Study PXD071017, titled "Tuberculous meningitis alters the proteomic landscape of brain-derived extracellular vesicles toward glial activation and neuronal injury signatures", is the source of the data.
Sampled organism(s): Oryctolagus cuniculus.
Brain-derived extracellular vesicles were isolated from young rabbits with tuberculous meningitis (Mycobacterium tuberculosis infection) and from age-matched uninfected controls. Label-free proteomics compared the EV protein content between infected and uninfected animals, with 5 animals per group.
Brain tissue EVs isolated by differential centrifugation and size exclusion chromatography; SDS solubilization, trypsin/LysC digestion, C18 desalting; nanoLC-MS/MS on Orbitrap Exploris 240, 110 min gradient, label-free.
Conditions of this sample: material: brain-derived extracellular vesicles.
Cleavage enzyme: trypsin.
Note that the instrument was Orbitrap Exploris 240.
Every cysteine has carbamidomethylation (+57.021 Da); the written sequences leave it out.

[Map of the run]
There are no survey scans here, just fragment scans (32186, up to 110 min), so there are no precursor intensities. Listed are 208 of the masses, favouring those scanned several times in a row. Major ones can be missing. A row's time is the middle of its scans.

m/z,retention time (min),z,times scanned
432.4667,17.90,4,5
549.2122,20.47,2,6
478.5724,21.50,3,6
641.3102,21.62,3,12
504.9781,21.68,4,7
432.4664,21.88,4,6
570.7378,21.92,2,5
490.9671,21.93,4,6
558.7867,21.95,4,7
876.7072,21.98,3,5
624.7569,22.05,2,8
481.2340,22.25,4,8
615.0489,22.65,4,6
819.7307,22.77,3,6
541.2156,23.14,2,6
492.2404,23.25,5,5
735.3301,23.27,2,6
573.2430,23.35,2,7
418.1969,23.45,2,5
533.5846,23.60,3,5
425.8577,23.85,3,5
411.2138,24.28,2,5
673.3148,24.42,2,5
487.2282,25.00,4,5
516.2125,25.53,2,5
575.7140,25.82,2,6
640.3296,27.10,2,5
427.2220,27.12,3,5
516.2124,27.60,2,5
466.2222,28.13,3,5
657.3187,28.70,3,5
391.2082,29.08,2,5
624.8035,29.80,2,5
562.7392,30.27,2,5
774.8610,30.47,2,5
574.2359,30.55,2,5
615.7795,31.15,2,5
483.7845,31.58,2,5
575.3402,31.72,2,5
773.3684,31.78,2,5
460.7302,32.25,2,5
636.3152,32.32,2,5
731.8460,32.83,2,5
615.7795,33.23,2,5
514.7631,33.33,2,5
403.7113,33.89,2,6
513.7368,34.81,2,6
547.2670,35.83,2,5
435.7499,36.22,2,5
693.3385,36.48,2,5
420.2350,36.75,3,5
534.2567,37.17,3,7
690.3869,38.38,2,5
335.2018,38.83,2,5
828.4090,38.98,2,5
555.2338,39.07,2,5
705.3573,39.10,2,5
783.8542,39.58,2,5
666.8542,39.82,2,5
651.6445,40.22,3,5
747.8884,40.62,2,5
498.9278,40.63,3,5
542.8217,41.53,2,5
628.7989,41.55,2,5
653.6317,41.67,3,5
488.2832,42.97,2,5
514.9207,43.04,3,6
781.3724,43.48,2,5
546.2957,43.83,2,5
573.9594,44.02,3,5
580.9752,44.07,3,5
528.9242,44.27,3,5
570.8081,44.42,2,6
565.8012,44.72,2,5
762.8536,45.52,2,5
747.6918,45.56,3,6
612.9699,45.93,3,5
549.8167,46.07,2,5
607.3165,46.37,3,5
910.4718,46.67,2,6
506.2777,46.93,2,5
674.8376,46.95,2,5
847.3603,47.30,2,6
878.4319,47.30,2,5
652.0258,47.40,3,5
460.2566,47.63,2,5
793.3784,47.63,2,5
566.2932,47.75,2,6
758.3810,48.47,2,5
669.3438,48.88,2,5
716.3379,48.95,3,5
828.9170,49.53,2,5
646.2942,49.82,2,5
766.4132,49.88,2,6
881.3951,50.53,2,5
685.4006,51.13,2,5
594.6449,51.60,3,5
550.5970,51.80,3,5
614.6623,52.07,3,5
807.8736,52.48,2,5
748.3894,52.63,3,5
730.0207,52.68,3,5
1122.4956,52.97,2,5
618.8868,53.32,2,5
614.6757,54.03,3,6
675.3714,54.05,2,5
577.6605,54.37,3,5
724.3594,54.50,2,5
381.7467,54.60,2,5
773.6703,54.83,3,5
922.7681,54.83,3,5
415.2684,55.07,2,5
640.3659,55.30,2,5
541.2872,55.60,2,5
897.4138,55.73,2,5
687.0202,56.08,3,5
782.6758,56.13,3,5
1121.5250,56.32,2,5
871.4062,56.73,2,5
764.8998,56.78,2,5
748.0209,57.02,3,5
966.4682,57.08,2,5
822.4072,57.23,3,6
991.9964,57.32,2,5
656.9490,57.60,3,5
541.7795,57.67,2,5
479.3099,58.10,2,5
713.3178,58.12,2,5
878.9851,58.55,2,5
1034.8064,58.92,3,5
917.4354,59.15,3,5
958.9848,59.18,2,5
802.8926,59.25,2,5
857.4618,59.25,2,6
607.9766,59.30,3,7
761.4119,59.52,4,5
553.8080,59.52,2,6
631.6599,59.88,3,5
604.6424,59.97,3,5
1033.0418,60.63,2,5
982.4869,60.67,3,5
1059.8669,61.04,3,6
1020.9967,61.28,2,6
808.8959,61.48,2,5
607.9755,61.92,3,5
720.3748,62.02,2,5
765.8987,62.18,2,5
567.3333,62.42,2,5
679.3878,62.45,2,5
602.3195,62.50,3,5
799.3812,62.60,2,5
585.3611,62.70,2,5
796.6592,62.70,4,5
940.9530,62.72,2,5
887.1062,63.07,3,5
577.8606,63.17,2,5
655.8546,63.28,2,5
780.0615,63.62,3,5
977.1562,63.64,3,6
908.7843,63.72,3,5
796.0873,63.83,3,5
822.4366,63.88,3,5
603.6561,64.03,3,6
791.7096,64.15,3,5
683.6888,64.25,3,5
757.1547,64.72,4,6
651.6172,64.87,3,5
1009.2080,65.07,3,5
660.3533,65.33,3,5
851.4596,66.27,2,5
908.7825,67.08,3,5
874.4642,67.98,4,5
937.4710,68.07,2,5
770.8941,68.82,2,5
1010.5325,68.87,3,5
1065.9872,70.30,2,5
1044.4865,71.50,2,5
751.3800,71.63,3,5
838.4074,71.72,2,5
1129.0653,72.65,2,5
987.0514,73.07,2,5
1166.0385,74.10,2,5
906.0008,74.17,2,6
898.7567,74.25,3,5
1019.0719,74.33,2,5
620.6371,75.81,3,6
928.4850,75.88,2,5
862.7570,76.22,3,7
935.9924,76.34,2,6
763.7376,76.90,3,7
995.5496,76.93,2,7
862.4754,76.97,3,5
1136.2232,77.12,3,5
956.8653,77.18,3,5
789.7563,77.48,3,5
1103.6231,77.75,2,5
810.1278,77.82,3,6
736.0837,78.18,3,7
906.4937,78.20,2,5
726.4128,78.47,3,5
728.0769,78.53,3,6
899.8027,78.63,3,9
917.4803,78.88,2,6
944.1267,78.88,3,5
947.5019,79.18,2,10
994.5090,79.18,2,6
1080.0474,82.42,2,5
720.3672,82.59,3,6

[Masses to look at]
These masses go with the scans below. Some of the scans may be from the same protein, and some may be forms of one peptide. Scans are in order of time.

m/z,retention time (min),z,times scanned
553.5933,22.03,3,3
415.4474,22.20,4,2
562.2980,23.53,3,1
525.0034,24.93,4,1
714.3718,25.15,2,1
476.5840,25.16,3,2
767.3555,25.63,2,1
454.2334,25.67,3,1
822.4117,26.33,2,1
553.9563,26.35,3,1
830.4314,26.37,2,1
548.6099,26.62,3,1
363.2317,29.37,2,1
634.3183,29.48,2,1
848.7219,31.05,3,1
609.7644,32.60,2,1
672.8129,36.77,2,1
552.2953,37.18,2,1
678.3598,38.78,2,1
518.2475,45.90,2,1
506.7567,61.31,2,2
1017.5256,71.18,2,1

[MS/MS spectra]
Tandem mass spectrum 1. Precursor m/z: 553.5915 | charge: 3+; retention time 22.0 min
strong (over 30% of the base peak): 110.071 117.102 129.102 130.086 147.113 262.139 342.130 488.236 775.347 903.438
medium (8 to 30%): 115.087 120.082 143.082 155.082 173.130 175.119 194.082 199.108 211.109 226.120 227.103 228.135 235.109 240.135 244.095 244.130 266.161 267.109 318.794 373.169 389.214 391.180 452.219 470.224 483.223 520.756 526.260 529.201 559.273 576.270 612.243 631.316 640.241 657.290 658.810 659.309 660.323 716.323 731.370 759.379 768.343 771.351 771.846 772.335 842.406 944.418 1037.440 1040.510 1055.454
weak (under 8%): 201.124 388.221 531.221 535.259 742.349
Call: VQDFEHKDTAPEDK (prob. 99%)
Fragment matches:
147.113 → y1 +K
262.139 → y2 +D
391.180 → y3 +E
488.236 → y4 +P
559.273 → y5 +A
660.323 → y6 +T
775.347 → y7 +D
903.438 → y8 +K
452.219 → y8++
1040.510 → y9 +H
520.756 → y9++
658.810 → y11++ +FE
716.323 → y12++ +D
228.135 → b2 +VQ
129.102 → y1-H2O
130.086 → y1-NH3
244.130 → y2-H2O
373.169 → y3-H2O
470.224 → y4-H2O
576.270 → y10-H2O++
771.351 → y13-H2O++
771.846 → y13-NH3++
211.109 → b2-NH3
199.108 → internal PE-CO
227.103 → internal PE
244.095 → internal QD
266.161 → internal HK
267.109 → internal EH
342.130 → internal PED
529.201 → internal DFEH
110.071 → imm(H)
120.082 → imm(F)
659.309 → y11++ M+1

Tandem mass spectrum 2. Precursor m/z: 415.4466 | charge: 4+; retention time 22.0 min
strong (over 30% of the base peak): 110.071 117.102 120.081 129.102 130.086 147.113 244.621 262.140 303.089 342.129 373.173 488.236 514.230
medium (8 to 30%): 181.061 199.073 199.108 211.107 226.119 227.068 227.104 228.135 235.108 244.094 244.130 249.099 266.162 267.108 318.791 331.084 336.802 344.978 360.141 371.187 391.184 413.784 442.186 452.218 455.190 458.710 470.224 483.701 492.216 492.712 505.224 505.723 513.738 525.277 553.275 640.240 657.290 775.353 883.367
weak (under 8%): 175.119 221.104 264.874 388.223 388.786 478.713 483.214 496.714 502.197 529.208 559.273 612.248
Same neutral mass as scan 1, in a different charge state and at about the same time. The peaks in common include that scan's b2, y1, y2, y3, y4, y5 and y7.
Call: VQDFEHKDTAPEDK (prob. 99%)
Fragment matches:
147.113 → y1 +K
262.140 → y2 +D
391.184 → y3 +E
488.236 → y4 +P
244.621 → y4++
559.273 → y5 +A
775.353 → y7 +DT
228.135 → b2 +VQ
129.102 → y1-H2O
130.086 → y1-NH3
244.130 → y2-H2O
373.173 → y3-H2O
470.224 → y4-H2O
211.107 → b2-NH3
199.108 → internal PE-CO
227.104 → internal PE
244.094 → internal QD
249.099 → internal EH-H2O
266.162 → internal HK
267.108 → internal EH
342.129 → internal PED
529.208 → internal DFEH
110.071 → imm(H)
120.081 → imm(F)

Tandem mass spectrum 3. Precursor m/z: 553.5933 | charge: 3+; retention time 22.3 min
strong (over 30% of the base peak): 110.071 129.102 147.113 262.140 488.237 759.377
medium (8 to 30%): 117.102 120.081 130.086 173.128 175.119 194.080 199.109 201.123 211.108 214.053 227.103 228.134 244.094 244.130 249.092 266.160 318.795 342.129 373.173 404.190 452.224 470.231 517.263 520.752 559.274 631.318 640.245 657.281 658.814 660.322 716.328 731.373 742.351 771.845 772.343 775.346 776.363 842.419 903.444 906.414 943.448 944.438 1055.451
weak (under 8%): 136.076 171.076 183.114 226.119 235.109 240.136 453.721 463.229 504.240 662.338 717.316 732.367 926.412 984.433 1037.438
The same neutral mass as scan 2, at another charge and at about the same time. Recurring here: scan 2's b2, y1, y2, y4, y5 and y7.
Call: VQDFEHKDTAPEDK (prob. 99%)
Fragment matches:
147.113 → y1 +K
262.140 → y2 +D
488.237 → y4 +PE
559.274 → y5 +A
660.322 → y6 +T
775.346 → y7 +D
903.444 → y8 +K
452.224 → y8++
520.752 → y9++ +H
658.814 → y11++ +FE
716.328 → y12++ +D
228.134 → b2 +VQ
129.102 → y1-H2O
130.086 → y1-NH3
244.130 → y2-H2O
373.173 → y3-H2O
470.231 → y4-H2O
771.845 → y13-NH3++
211.108 → b2-NH3
342.129 → internal PED
110.071 → imm(H)
120.081 → imm(F)
772.343 → y13-NH3++ M+1
Another precursor seems to contribute: VTM[+15.9949]QNLNDR [z=2] - y1 175.119, b2 201.123, y3 404.190, y5 631.318, y6 759.377, y7 906.414

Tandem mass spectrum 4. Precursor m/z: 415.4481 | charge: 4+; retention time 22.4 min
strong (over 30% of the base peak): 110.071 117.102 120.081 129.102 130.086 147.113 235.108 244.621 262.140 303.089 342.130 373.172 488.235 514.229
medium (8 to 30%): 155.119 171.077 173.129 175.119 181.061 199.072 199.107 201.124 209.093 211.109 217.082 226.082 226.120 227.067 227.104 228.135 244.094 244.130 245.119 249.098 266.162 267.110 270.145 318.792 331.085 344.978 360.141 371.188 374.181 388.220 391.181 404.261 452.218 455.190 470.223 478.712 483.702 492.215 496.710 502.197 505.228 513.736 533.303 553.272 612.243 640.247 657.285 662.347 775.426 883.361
The same neutral mass as scan 3, in a different charge state and at about the same time. Recurring here: scan 3's b2, y1, y2 and y4.
Call: VQDFEHKDTAPEDK (prob. 90%)
Fragment matches:
147.113 → y1 +K
262.140 → y2 +D
391.181 → y3 +E
488.235 → y4 +P
244.621 → y4++
228.135 → b2 +VQ
129.102 → y1-H2O
130.086 → y1-NH3
244.130 → y2-H2O
373.172 → y3-H2O
470.223 → y4-H2O
211.109 → b2-NH3
199.072 → internal DT-H2O
199.107 → internal PE-CO
209.093 → internal PE-H2O
217.082 → internal DT
227.104 → internal PE
244.094 → internal QD
249.098 → internal EH-H2O
266.162 → internal HK
267.110 → internal EH
270.145 → internal TAP
342.130 → internal PED
110.071 → imm(H)
120.081 → imm(F)

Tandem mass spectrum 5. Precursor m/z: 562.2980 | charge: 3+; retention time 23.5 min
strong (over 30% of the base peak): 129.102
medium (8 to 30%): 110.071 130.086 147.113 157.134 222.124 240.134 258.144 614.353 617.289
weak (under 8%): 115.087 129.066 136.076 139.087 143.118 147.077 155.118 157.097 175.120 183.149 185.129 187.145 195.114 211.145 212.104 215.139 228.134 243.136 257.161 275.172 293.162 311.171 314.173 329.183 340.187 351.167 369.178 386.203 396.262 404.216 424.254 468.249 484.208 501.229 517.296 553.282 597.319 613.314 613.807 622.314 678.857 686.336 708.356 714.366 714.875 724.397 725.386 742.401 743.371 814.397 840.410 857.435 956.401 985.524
Call: EKALEEKDQPLEQK (prob. 99%)
Fragment matches:
147.113 → y1 +K
275.172 → y2 +Q
404.216 → y3 +E
517.296 → y4 +L
614.353 → y5 +P
742.401 → y6 +Q
857.435 → y7 +D
985.524 → y8 +K
622.314 → y10++ +EE
678.857 → y11++ +L
714.366 → y12++ +A
258.144 → b2 +EK
329.183 → b3 +A
129.102 → y1-H2O
130.086 → y1-NH3
257.161 → y2-H2O
386.203 → y3-H2O
597.319 → y5-NH3
724.397 → y6-H2O
725.386 → y6-NH3
840.410 → y7-NH3
613.314 → y10-H2O++
613.807 → y10-NH3++
240.134 → b2-H2O
311.171 → b3-H2O
424.254 → b4-H2O
157.134 → internal AL-CO
183.149 → internal PL-CO
185.129 → internal AL
211.145 → internal PL
215.139 → internal LE-CO
243.136 → internal LE
314.173 → internal ALE
340.187 → internal PLE
468.249 → internal QPLE
501.229 → internal EKDQ

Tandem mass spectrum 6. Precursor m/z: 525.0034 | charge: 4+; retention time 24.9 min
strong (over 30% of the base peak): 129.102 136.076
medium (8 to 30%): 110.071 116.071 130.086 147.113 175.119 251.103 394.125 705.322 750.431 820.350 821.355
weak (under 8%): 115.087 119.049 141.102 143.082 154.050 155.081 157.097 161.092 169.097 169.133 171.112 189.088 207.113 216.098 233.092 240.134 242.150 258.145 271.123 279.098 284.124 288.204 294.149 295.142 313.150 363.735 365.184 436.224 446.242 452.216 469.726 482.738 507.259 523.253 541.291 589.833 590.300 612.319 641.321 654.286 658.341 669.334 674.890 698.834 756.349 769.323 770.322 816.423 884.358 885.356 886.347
Call: STPSQVTPAEEKDGHSPMAK (prob. 60%)
Fragment matches:
147.113 → y1 +K
446.242 → y4 +PMA
698.834 → y13++
189.088 → b2 +ST
129.102 → y1-H2O
130.086 → y1-NH3
705.322 → b14-H2O++
161.092 → a2
258.145 → a3
110.071 → imm(H)
Another precursor seems to contribute: YDDM[+15.9949]AAAM[+15.9949]K [z=2] - b2 279.098, y2 294.149, y3 365.184, b3 394.125, y4 436.224, y5 507.259, y7 769.323

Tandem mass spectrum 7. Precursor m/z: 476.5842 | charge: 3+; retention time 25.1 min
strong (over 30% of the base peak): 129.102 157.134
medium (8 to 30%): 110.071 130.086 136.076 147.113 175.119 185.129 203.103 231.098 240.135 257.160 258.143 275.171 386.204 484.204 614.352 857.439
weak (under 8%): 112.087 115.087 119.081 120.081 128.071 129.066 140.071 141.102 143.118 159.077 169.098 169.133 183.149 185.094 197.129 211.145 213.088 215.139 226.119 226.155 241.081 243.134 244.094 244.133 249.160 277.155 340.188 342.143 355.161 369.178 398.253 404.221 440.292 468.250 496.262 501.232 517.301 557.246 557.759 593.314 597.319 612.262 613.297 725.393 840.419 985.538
Compared with scan 5, the neutral mass is about 257.14 Da lighter. Recurring here: that scan's y1, y2, y3, y4, y5, y7 and y8.
Call: ALEEKDQPLEQK (prob. 99%)
Fragment matches:
147.113 → y1 +K
275.171 → y2 +Q
404.221 → y3 +E
517.301 → y4 +L
614.352 → y5 +P
857.439 → y7 +DQ
985.538 → y8 +K
185.129 → b2 +AL
129.102 → y1-H2O
130.086 → y1-NH3
257.160 → y2-H2O
258.143 → y2-NH3
386.204 → y3-H2O
597.319 → y5-NH3
725.393 → y6-NH3
840.419 → y7-NH3
613.297 → y10-H2O++
277.155 → b5-H2O++
157.134 → a2
340.188 → internal PLE
468.250 → internal QPLE
501.232 → internal EKDQ

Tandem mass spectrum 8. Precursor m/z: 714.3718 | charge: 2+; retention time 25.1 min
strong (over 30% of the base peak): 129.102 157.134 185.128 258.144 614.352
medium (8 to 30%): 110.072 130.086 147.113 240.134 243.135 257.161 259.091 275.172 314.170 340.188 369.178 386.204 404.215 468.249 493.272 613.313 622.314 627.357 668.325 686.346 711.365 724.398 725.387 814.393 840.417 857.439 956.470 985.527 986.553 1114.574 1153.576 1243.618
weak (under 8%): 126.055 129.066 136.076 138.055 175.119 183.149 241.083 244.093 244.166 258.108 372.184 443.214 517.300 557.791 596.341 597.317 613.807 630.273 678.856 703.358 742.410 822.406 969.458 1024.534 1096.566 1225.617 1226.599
Same neutral mass as scan 7, at another charge and at about the same time. Recurring here: scan 7's b2, y1, y2, y3, y4, y5, y7 and y8.
Call: ALEEKDQPLEQK (prob. 99%)
Fragment matches:
147.113 → y1 +K
275.172 → y2 +Q
404.215 → y3 +E
517.300 → y4 +L
614.352 → y5 +P
742.410 → y6 +Q
857.439 → y7 +D
985.527 → y8 +K
493.272 → y8++
1114.574 → y9 +E
557.791 → y9++
1243.618 → y10 +E
622.314 → y10++
678.856 → y11++ +L
185.128 → b2 +AL
314.170 → b3 +E
443.214 → b4 +E
814.393 → b7 +KDQ
1024.534 → b9 +PL
1153.576 → b10 +E
129.102 → y1-H2O
130.086 → y1-NH3
257.161 → y2-H2O
258.144 → y2-NH3
386.204 → y3-H2O
596.341 → y5-H2O
724.398 → y6-H2O
725.387 → y6-NH3
840.417 → y7-NH3
1096.566 → y9-H2O
1225.617 → y10-H2O
1226.599 → y10-NH3
613.313 → y10-H2O++
668.325 → b6-H2O
157.134 → a2
241.083 → internal EE-H2O
243.135 → internal LE
244.093 → internal DQ
258.108 → internal EQ
259.091 → internal EE
340.188 → internal PLE
468.249 → internal QPLE

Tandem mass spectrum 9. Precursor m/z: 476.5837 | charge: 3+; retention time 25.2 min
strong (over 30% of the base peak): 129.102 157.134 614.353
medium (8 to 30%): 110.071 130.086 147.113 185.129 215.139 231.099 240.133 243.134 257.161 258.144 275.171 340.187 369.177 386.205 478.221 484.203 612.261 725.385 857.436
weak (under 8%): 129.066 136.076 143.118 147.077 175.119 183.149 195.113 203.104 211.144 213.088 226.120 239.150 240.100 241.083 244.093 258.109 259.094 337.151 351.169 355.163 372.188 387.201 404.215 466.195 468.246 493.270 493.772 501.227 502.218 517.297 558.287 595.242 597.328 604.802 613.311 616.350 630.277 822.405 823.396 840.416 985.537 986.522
The same neutral mass as scan 8, in a different charge state and at about the same time. Recurring here: that scan's y1, y2, y3, y4, y5, y7, y8 and y8++.
Call: ALEEKDQPLEQK (prob. 99%)
Fragment matches:
147.113 → y1 +K
275.171 → y2 +Q
404.215 → y3 +E
517.297 → y4 +L
614.353 → y5 +P
857.436 → y7 +DQ
985.537 → y8 +K
493.270 → y8++
185.129 → b2 +AL
129.102 → y1-H2O
130.086 → y1-NH3
257.161 → y2-H2O
258.144 → y2-NH3
386.205 → y3-H2O
597.328 → y5-NH3
725.385 → y6-NH3
840.416 → y7-NH3
613.311 → y10-H2O++
157.134 → a2
183.149 → internal PL-CO
211.144 → internal PL
215.139 → internal LE-CO
226.120 → internal QP
231.099 → internal EE-CO
240.100 → internal EQ-H2O
241.083 → internal EE-H2O
243.134 → internal LE
244.093 → internal DQ
258.109 → internal EQ
259.094 → internal EE
340.187 → internal PLE
372.188 → internal KDQ
468.246 → internal QPLE
501.227 → internal EKDQ
502.218 → internal EEKD
493.772 → y8++ M+1

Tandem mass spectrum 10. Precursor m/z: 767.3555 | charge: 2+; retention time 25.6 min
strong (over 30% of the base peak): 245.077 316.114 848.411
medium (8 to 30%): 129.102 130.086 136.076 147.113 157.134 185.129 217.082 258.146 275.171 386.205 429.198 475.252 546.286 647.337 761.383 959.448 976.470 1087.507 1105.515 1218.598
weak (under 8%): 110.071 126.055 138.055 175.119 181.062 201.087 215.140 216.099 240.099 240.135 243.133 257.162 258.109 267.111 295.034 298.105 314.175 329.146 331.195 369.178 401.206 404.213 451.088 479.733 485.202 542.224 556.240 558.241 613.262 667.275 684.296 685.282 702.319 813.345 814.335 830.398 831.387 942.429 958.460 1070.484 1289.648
Call: DEALEQSNTAAEQK (prob. 99%)
Fragment matches:
147.113 → y1 +K
275.171 → y2 +Q
404.213 → y3 +E
475.252 → y4 +A
546.286 → y5 +A
647.337 → y6 +T
761.383 → y7 +N
848.411 → y8 +S
976.470 → y9 +Q
1105.515 → y10 +E
1218.598 → y11 +L
245.077 → b2 +DE
316.114 → b3 +A
429.198 → b4 +L
558.241 → b5 +E
129.102 → y1-H2O
130.086 → y1-NH3
257.162 → y2-H2O
258.146 → y2-NH3
386.205 → y3-H2O
830.398 → y8-H2O
831.387 → y8-NH3
958.460 → y9-H2O
959.448 → y9-NH3
479.733 → y9-H2O++
1087.507 → y10-H2O
298.105 → b3-H2O
217.082 → a2
401.206 → a4
157.134 → internal AL-CO
185.129 → internal AL
201.087 → internal EA
215.140 → internal LE-CO
216.099 → internal QS
240.099 → internal EQ-H2O
243.133 → internal LE
258.109 → internal EQ
329.146 → internal AEQ

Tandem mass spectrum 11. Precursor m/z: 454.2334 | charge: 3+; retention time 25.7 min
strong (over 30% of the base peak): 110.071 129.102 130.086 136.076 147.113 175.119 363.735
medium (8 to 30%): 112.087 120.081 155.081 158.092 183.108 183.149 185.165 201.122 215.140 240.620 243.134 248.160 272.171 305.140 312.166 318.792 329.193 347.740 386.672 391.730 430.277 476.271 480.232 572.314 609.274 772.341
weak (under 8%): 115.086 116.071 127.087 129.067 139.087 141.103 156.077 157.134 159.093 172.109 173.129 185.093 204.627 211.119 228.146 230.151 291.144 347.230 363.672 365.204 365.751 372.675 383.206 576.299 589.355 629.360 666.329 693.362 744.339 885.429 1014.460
Call: ARHDEYLEVTK (prob. 99%)
Fragment matches:
147.113 → y1 +K
248.160 → y2 +T
347.230 → y3 +V
476.271 → y4 +E
589.355 → y5 +L
228.146 → b2 +AR
365.204 → b3 +H
183.108 → b3++
480.232 → b4 +D
240.620 → b4++
609.274 → b5 +E
305.140 → b5++
772.341 → b6 +Y
386.672 → b6++
885.429 → b7 +L
1014.460 → b8 +E
129.102 → y1-H2O
130.086 → y1-NH3
230.151 → y2-H2O
116.071 → y2-NH3++
211.119 → b2-NH3
744.339 → a6
173.129 → internal VT-CO
201.122 → internal VT
215.140 → internal LE-CO
243.134 → internal LE
110.071 → imm(H)
112.087 → imm(R-NH3)
136.076 → imm(Y)

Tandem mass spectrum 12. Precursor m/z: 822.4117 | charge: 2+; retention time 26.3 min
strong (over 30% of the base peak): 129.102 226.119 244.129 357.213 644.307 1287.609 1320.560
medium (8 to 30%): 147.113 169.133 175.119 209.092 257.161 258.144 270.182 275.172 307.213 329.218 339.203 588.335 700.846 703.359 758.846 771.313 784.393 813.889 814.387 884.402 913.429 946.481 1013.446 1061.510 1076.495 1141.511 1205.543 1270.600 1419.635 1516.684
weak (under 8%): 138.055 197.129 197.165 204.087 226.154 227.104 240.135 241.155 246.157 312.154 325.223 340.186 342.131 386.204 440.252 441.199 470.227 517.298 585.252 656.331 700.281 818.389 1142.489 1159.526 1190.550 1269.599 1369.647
Call: DKIPEDKDDALEQK (prob. 99%)
Fragment matches:
147.113 → y1 +K
275.172 → y2 +Q
517.298 → y4 +LE
588.335 → y5 +A
703.359 → y6 +D
818.389 → y7 +D
946.481 → y8 +K
1061.510 → y9 +D
1190.550 → y10 +E
1287.609 → y11 +P
644.307 → y11++
700.846 → y12++ +I
244.129 → b2 +DK
357.213 → b3 +I
1369.647 → b12
129.102 → y1-H2O
257.161 → y2-H2O
258.144 → y2-NH3
386.204 → y3-H2O
1269.599 → y11-H2O
226.119 → b2-H2O
227.104 → b2-NH3
339.203 → b3-H2O
340.186 → b3-NH3
329.218 → a3
813.889 → precursor-NH3++
342.131 → internal PED
470.227 → internal PEDK
585.252 → internal PEDKD
700.281 → internal PEDKDD
814.387 → precursor-NH3++ M+1
1270.600 → y11-H2O M+1

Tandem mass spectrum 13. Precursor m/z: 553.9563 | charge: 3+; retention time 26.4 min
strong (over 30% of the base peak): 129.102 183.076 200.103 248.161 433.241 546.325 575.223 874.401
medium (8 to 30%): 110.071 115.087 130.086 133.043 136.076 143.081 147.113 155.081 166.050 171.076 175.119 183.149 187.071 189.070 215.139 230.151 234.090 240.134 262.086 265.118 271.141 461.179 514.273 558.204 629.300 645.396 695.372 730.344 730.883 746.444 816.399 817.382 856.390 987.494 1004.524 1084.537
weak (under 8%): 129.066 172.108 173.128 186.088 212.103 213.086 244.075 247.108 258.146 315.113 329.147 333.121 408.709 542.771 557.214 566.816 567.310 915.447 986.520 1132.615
Call: AQAAGEKEETVLGQTK (prob. 99%)
Fragment matches:
147.113 → y1 +K
248.161 → y2 +T
433.241 → y4 +GQ
546.325 → y5 +L
645.396 → y6 +V
746.444 → y7 +T
1004.524 → y9 +EE
1132.615 → y10 +K
566.816 → y10++
695.372 → y13++ +AGE
730.883 → y14++ +A
200.103 → b2 +AQ
271.141 → b3 +A
129.102 → y1-H2O
130.086 → y1-NH3
230.151 → y2-H2O
986.520 → y9-H2O
987.494 → y9-NH3
183.076 → b2-NH3
172.108 → a2
329.147 → internal AAGE
Another precursor seems to contribute: CTAQNPLGSTDTHTR [z=3] - y1 175.119, b2 262.086, b3 333.121, b4 461.179, y4 514.273, b5 575.223, y5 629.300, y6 730.344, y7 817.382, y8 874.401, y10 1084.537

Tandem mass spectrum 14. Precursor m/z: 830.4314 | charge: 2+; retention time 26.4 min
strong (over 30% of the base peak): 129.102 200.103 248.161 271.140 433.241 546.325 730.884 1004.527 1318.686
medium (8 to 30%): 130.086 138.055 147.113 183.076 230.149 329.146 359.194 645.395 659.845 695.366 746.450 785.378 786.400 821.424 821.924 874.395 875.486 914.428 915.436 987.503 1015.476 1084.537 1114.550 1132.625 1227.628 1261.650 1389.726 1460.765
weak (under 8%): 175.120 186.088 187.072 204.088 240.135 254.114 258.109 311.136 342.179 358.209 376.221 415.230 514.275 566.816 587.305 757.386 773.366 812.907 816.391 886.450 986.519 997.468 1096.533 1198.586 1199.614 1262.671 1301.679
Same neutral mass as scan 13, at another charge and at about the same time. The peaks in common include scan 13's y5, y6, y7, y9, y10, y10++, y13++ and y14++.
Call: AQAAGEKEETVLGQTK (prob. 99%)
Fragment matches:
147.113 → y1 +K
248.161 → y2 +T
376.221 → y3 +Q
433.241 → y4 +G
546.325 → y5 +L
645.395 → y6 +V
746.450 → y7 +T
875.486 → y8 +E
1004.527 → y9 +E
1132.625 → y10 +K
566.816 → y10++
1261.650 → y11 +E
1318.686 → y12 +G
659.845 → y12++
1389.726 → y13 +A
695.366 → y13++
1460.765 → y14 +A
730.884 → y14++
200.103 → b2 +AQ
271.140 → b3 +A
342.179 → b4 +A
785.378 → b8
914.428 → b9 +E
1015.476 → b10 +T
1114.550 → b11 +V
1227.628 → b12 +L
757.386 → b15++ +GQT
129.102 → y1-H2O
130.086 → y1-NH3
230.149 → y2-H2O
358.209 → y3-H2O
359.194 → y3-NH3
415.230 → y4-H2O
986.519 → y9-H2O
987.503 → y9-NH3
1301.679 → y12-NH3
786.400 → y15-NH3++
183.076 → b2-NH3
254.114 → b3-NH3
997.468 → b10-H2O
1096.533 → b11-H2O
821.424 → precursor-H2O++
821.924 → precursor-NH3++
186.088 → internal GQ
187.072 → internal GE
258.109 → internal AGE
329.146 → internal AAGE
915.436 → b9 M+1

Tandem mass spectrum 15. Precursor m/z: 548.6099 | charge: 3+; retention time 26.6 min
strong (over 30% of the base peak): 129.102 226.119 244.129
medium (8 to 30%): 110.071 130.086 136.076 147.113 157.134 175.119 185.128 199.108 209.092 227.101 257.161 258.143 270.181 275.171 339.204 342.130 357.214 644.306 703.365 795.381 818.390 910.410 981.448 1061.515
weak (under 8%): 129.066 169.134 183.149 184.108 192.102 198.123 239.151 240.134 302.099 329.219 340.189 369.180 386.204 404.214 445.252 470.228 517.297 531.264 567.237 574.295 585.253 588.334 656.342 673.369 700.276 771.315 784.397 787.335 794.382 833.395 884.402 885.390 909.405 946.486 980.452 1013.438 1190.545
Same neutral mass as scan 12, in a different charge state and at about the same time. Shared peaks include that scan's y4, y5, y6, y7, y8, y9, y10 and y11++.
Call: DKIPEDKDDALEQK (prob. 99%)
Fragment matches:
147.113 → y1 +K
275.171 → y2 +Q
404.214 → y3 +E
517.297 → y4 +L
588.334 → y5 +A
703.365 → y6 +D
818.390 → y7 +D
946.486 → y8 +K
1061.515 → y9 +D
531.264 → y9++
1190.545 → y10 +E
644.306 → y11++ +P
244.129 → b2 +DK
357.214 → b3 +I
129.102 → y1-H2O
130.086 → y1-NH3
257.161 → y2-H2O
258.143 → y2-NH3
386.204 → y3-H2O
226.119 → b2-H2O
227.101 → b2-NH3
339.204 → b3-H2O
340.189 → b3-NH3
329.219 → a3
302.099 → internal DDA
342.130 → internal PED
585.253 → internal PEDKD
700.276 → internal PEDKDD
Another precursor seems to contribute: IADGYEQAAR [z=2] - y1 175.119, b2 185.128, y4 445.252, y5 574.295, y7 794.382, y8 909.405

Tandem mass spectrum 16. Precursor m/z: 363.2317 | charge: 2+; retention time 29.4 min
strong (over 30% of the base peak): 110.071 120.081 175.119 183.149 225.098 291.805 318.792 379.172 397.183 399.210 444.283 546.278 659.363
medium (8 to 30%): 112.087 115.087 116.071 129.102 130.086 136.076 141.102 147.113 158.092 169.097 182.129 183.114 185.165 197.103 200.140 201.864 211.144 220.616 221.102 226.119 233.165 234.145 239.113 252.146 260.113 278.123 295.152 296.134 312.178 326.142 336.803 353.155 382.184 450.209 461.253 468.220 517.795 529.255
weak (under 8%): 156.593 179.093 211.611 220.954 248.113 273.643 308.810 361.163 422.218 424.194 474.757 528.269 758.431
Call: APIPLSK (prob. 55%)
Fragment matches:
147.113 → y1 +K
234.145 → y2 +S
444.283 → y4 +PL
169.097 → b2 +AP
129.102 → y1-H2O
130.086 → y1-NH3
141.102 → a2
Another precursor seems to contribute: ASHTAPQVLFSHR [z=4] - y1 175.119, b3 296.134, y2 312.178, b4 397.183, y3 399.210, b5 468.220, y4 546.278, y5 659.363, y6 758.431

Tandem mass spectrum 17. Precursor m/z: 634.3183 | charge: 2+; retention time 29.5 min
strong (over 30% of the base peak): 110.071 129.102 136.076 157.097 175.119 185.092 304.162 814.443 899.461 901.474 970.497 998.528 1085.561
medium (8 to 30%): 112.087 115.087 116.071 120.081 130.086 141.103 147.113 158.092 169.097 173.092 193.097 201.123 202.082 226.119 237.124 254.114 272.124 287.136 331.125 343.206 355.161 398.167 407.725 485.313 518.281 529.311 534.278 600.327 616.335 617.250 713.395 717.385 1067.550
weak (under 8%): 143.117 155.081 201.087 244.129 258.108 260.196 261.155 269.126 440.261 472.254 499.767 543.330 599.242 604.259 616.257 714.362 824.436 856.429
Call: AEPAGELQEPAR (prob. 99%)
Fragment matches:
175.119 → y1 +R
343.206 → y3 +PA
472.254 → y4 +E
713.395 → y6 +LQ
899.461 → y8 +GE
970.497 → y9 +A
1067.550 → y10 +P
534.278 → y10++
201.087 → b2 +AE
158.092 → y1-NH3
173.092 → a2
226.119 → internal PAG
258.108 → internal AGE
355.161 → internal QEP
112.087 → imm(R-NH3)

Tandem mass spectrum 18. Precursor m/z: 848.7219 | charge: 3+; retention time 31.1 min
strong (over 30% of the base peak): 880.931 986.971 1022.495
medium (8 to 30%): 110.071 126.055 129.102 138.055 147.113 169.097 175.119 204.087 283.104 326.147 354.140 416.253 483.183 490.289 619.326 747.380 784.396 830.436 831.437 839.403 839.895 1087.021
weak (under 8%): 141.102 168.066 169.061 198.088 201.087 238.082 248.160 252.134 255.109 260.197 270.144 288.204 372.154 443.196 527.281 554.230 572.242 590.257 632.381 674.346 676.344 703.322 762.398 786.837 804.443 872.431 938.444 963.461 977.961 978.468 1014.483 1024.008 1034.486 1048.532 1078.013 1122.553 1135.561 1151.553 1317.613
Call: EGGGAEAPDSSLRGPEASEAGGSQATR (prob. 90%)
Fragment matches:
175.119 → y1 +R
619.326 → y6
676.344 → y7 +G
747.380 → y8 +A
963.461 → y10 +SE
1034.486 → y11 +A
1317.613 → y14 +GPE
880.931 → y18++
938.444 → y19++ +D
986.971 → y20++ +P
1022.495 → y21++ +A
1087.021 → y22++ +E
1122.553 → y23++ +A
372.154 → b5
572.242 → b7 +EA
872.431 → y18-NH3++
977.961 → y20-H2O++
978.468 → y20-NH3++
1078.013 → y22-H2O++
169.061 → b2-H2O
283.104 → b4-H2O
354.140 → b5-H2O
483.183 → b6-H2O
554.230 → b7-H2O
141.102 → internal AP-CO
169.097 → internal AP
201.087 → internal AE

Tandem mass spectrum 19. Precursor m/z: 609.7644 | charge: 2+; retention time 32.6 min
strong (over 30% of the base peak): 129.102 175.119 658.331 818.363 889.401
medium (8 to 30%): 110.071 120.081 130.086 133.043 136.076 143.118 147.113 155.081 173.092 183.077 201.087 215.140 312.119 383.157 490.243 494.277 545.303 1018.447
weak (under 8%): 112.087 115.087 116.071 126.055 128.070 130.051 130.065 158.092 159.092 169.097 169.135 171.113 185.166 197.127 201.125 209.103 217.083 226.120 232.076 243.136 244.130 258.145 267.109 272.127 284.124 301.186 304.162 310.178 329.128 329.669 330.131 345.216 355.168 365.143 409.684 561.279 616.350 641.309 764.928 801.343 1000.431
Call: EAEACPAWER (prob. 99%)
Fragment matches:
175.119 → y1 +R
304.162 → y2 +E
490.243 → y3 +W
561.279 → y4 +A
658.331 → y5 +P
329.669 → y5++
818.363 → y6 +C
409.684 → y6++
889.401 → y7 +A
1018.447 → y8 +E
201.087 → b2 +EA
330.131 → b3 +E
158.092 → y1-NH3
641.309 → y5-NH3
801.343 → y6-NH3
1000.431 → y8-H2O
183.077 → b2-H2O
312.119 → b3-H2O
383.157 → b4-H2O
173.092 → a2
169.097 → internal PA
232.076 → internal AC
329.128 → internal ACP
112.087 → imm(R-NH3)
133.043 → imm(C(cam))
159.092 → imm(W)

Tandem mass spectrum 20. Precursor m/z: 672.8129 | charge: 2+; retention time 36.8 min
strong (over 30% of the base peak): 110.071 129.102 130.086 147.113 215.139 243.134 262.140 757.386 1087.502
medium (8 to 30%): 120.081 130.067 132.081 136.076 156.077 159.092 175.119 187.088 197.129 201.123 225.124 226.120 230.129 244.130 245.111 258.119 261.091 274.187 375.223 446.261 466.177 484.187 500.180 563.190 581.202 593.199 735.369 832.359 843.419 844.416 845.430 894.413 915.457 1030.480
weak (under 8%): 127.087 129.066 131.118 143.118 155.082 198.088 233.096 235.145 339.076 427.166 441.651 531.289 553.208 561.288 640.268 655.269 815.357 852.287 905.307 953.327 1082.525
Call: AWGDASPEQEVR (prob. 99%)
Fragment matches:
175.119 → y1 +R
274.187 → y2 +V
531.289 → y4 +QE
757.386 → y6 +PE
844.416 → y7 +S
915.457 → y8 +A
1030.480 → y9 +D
1087.502 → y10 +G
230.129 → a2
159.092 → imm(W)

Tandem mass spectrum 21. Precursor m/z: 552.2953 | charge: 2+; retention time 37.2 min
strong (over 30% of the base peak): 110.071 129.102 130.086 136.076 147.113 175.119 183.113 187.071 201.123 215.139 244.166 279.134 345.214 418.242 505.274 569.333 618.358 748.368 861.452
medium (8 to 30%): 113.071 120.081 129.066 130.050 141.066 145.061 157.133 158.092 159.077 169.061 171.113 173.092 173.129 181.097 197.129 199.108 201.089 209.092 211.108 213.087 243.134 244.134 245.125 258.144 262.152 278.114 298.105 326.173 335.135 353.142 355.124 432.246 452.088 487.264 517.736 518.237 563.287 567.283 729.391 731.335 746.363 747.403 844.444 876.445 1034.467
Call: EILGQMSPTK (prob. 90%)
Fragment matches:
147.113 → y1 +K
345.214 → y3 +PT
432.246 → y4 +S
563.287 → y5 +M
748.368 → y7 +GQ
861.452 → y8 +L
243.134 → b2 +EI
129.102 → y1-H2O
130.086 → y1-NH3
731.335 → y7-NH3
215.139 → a2

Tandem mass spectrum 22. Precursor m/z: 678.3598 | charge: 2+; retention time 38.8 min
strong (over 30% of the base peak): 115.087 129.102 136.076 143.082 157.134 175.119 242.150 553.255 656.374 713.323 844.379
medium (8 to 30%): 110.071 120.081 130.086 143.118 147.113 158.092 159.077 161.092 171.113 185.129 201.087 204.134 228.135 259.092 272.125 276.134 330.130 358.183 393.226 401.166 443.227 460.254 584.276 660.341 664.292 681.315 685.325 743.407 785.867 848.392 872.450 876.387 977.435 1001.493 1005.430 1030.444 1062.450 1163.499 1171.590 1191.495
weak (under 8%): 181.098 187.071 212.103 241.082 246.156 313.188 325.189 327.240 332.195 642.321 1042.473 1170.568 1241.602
Call: ALGLEESPVQQGK (prob. 99%)
Fragment matches:
147.113 → y1 +K
204.134 → y2 +G
332.195 → y3 +Q
460.254 → y4 +Q
656.374 → y6 +PV
743.407 → y7 +S
872.450 → y8 +E
1001.493 → y9 +E
1171.590 → y11 +GL
185.129 → b2 +AL
242.150 → b3 +G
129.102 → y1-H2O
130.086 → y1-NH3
443.227 → y4-NH3
157.134 → a2
325.189 → internal PVQ
Another precursor seems to contribute: SGGRPEEYEGEYQCFAR [z=3] - y1 175.119, y2 246.156, b4 358.183, y3 393.226, y4 553.255, b6 584.276, y5 681.315, b7 713.323, y6 844.379, b8 876.387, b9 1005.430, y8 1030.444, b10 1062.450, b11 1191.495

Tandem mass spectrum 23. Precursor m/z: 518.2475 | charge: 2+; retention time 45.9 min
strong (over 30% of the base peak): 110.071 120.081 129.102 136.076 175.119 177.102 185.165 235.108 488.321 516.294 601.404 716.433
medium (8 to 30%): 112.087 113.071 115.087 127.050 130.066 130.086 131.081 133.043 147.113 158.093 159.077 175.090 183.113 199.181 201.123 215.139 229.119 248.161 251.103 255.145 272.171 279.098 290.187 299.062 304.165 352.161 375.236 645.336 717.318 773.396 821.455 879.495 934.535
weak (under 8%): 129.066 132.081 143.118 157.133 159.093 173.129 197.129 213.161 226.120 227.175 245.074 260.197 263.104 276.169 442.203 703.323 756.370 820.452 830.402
Call: DFQEPFPR (prob. 99%)
Fragment matches:
175.119 → y1 +R
272.171 → y2 +P
516.294 → y4 +PF
645.336 → y5 +E
773.396 → y6 +Q
263.104 → b2 +DF
158.093 → y1-NH3
255.145 → y2-NH3
756.370 → y6-NH3
235.108 → a2
112.087 → imm(R-NH3)
120.081 → imm(F)

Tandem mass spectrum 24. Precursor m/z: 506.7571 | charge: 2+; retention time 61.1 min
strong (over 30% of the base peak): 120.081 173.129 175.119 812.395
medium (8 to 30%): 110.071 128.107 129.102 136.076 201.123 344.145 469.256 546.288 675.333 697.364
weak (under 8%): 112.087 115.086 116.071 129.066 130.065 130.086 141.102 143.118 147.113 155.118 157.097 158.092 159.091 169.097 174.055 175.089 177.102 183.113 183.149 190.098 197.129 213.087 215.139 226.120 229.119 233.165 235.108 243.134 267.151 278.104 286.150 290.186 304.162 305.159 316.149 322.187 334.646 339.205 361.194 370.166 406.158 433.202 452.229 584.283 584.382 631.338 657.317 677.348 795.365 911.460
Call: TVDLDFFR (prob. 99%)
Fragment matches:
175.119 → y1 +R
322.187 → y2 +F
469.256 → y3 +F
584.283 → y4 +D
697.364 → y5 +L
812.395 → y6 +D
911.460 → y7 +V
201.123 → b2 +TV
316.149 → b3 +D
158.092 → y1-NH3
305.159 → y2-NH3
452.229 → y3-NH3
795.365 → y6-NH3
183.113 → b2-H2O
173.129 → a2
229.119 → internal DL
344.145 → internal DLD
112.087 → imm(R-NH3)
120.081 → imm(F)

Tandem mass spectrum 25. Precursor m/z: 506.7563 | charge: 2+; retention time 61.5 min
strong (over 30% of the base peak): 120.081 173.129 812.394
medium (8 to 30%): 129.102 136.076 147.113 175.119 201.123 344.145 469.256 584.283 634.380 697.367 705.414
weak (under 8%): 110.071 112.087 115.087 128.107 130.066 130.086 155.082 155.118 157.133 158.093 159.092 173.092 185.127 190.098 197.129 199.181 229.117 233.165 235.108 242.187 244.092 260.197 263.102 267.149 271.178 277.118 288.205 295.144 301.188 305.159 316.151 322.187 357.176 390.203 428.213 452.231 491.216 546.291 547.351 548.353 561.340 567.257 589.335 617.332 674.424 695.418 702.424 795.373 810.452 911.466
Same precursor as scan 24 and at about the same time. Recurring here: that scan's b3, y1, y2, y3, y4, y5, y6 and y7.
Call: TVDLDFFR (prob. 99%)
Fragment matches:
175.119 → y1 +R
322.187 → y2 +F
469.256 → y3 +F
584.283 → y4 +D
697.367 → y5 +L
812.394 → y6 +D
911.466 → y7 +V
201.123 → b2 +TV
316.151 → b3 +D
158.093 → y1-NH3
305.159 → y2-NH3
452.231 → y3-NH3
567.257 → y4-NH3
795.373 → y6-NH3
173.129 → a2
229.117 → internal DL
235.108 → internal DF-CO
263.102 → internal DF
267.149 → internal FF-CO
295.144 → internal FF
344.145 → internal DLD
491.216 → internal DLDF
112.087 → imm(R-NH3)
120.081 → imm(F)

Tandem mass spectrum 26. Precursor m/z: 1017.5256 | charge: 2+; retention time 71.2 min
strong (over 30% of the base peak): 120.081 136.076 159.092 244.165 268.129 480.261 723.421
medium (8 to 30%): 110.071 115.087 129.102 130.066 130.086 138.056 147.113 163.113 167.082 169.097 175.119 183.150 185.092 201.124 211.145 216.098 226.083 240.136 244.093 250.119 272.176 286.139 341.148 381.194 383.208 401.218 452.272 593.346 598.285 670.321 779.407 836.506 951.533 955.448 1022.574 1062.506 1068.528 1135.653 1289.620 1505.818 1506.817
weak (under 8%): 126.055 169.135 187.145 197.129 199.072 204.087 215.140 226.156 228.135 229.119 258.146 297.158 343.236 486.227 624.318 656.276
Call: NEPSTPSWLADIPPWVPK (prob. 99%)
Fragment matches:
147.113 → y1 +K
244.165 → y2 +P
343.236 → y3 +V
723.421 → y6 +PPW
836.506 → y7 +I
951.533 → y8 +D
1022.574 → y9 +A
1135.653 → y10 +L
1505.818 → y13 +PSW
244.093 → b2 +NE
341.148 → b3 +P
129.102 → y1-H2O
130.086 → y1-NH3
226.156 → y2-H2O
226.083 → b2-H2O
216.098 → a2
268.129 → internal PST-H2O
286.139 → internal PST
381.194 → internal PPW
383.208 → internal PWV
480.261 → internal PPWV
670.321 → internal PSWLAD
159.092 → imm(W)
1506.817 → y13 M+1

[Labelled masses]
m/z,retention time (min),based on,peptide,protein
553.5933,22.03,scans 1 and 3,VQDFEHKDTAPEDK,MAP1A
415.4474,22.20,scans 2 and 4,VQDFEHKDTAPEDK,MAP1A
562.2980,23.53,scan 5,EKALEEKDQPLEQK,MAP1A
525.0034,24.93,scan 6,STPSQVTPAEEKDGHSPMAK (uncertain),"MAP1A, if the peptide is right"
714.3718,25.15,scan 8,ALEEKDQPLEQK,MAP1A
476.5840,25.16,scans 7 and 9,ALEEKDQPLEQK,MAP1A
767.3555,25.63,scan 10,DEALEQSNTAAEQK,MAP1A
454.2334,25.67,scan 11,ARHDEYLEVTK,MAP1A
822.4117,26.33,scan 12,DKIPEDKDDALEQK,MAP1A
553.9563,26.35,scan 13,AQAAGEKEETVLGQTK,MAP1A
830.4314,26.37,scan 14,AQAAGEKEETVLGQTK,MAP1A
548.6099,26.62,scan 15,DKIPEDKDDALEQK,MAP1A
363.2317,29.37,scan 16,APIPLSK (uncertain),"MAP1A, if the peptide is right"
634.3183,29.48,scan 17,AEPAGELQEPAR,MAP1A
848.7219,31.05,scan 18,EGGGAEAPDSSLRGPEASEAGGSQATR,MAP1A
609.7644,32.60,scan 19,EAEACPAWER,MAP1A
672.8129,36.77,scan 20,AWGDASPEQEVR,MAP1A
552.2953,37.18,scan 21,EILGQMSPTK,MAP1A
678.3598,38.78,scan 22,ALGLEESPVQQGK,MAP1A
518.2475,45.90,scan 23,DFQEPFPR,MAP1A
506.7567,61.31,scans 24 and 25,TVDLDFFR,MAP1A
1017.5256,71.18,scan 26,NEPSTPSWLADIPPWVPK,MAP1A

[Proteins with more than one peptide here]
- Scans 1, 2, 3, 4, 5, 7, 8, 9, 10, 11, 12, 13, 14, 15, 17, 18, 19, 20, 21, 22, 23, 24, 25 and 26: 16 peptides of Microtubule associated protein 1A (MAP1A, G1SNP7). These scans cover residues 1441-1454, 1490-1503, 1530-1543, 1551-1564, 1583-1621, 1647-1670, 1746-1753, 1820-1837, 1906-1932, 2203-2213, 2371-2380 and 2696-2703 of its 2793 residues. Scans 6 and 16 may belong here too.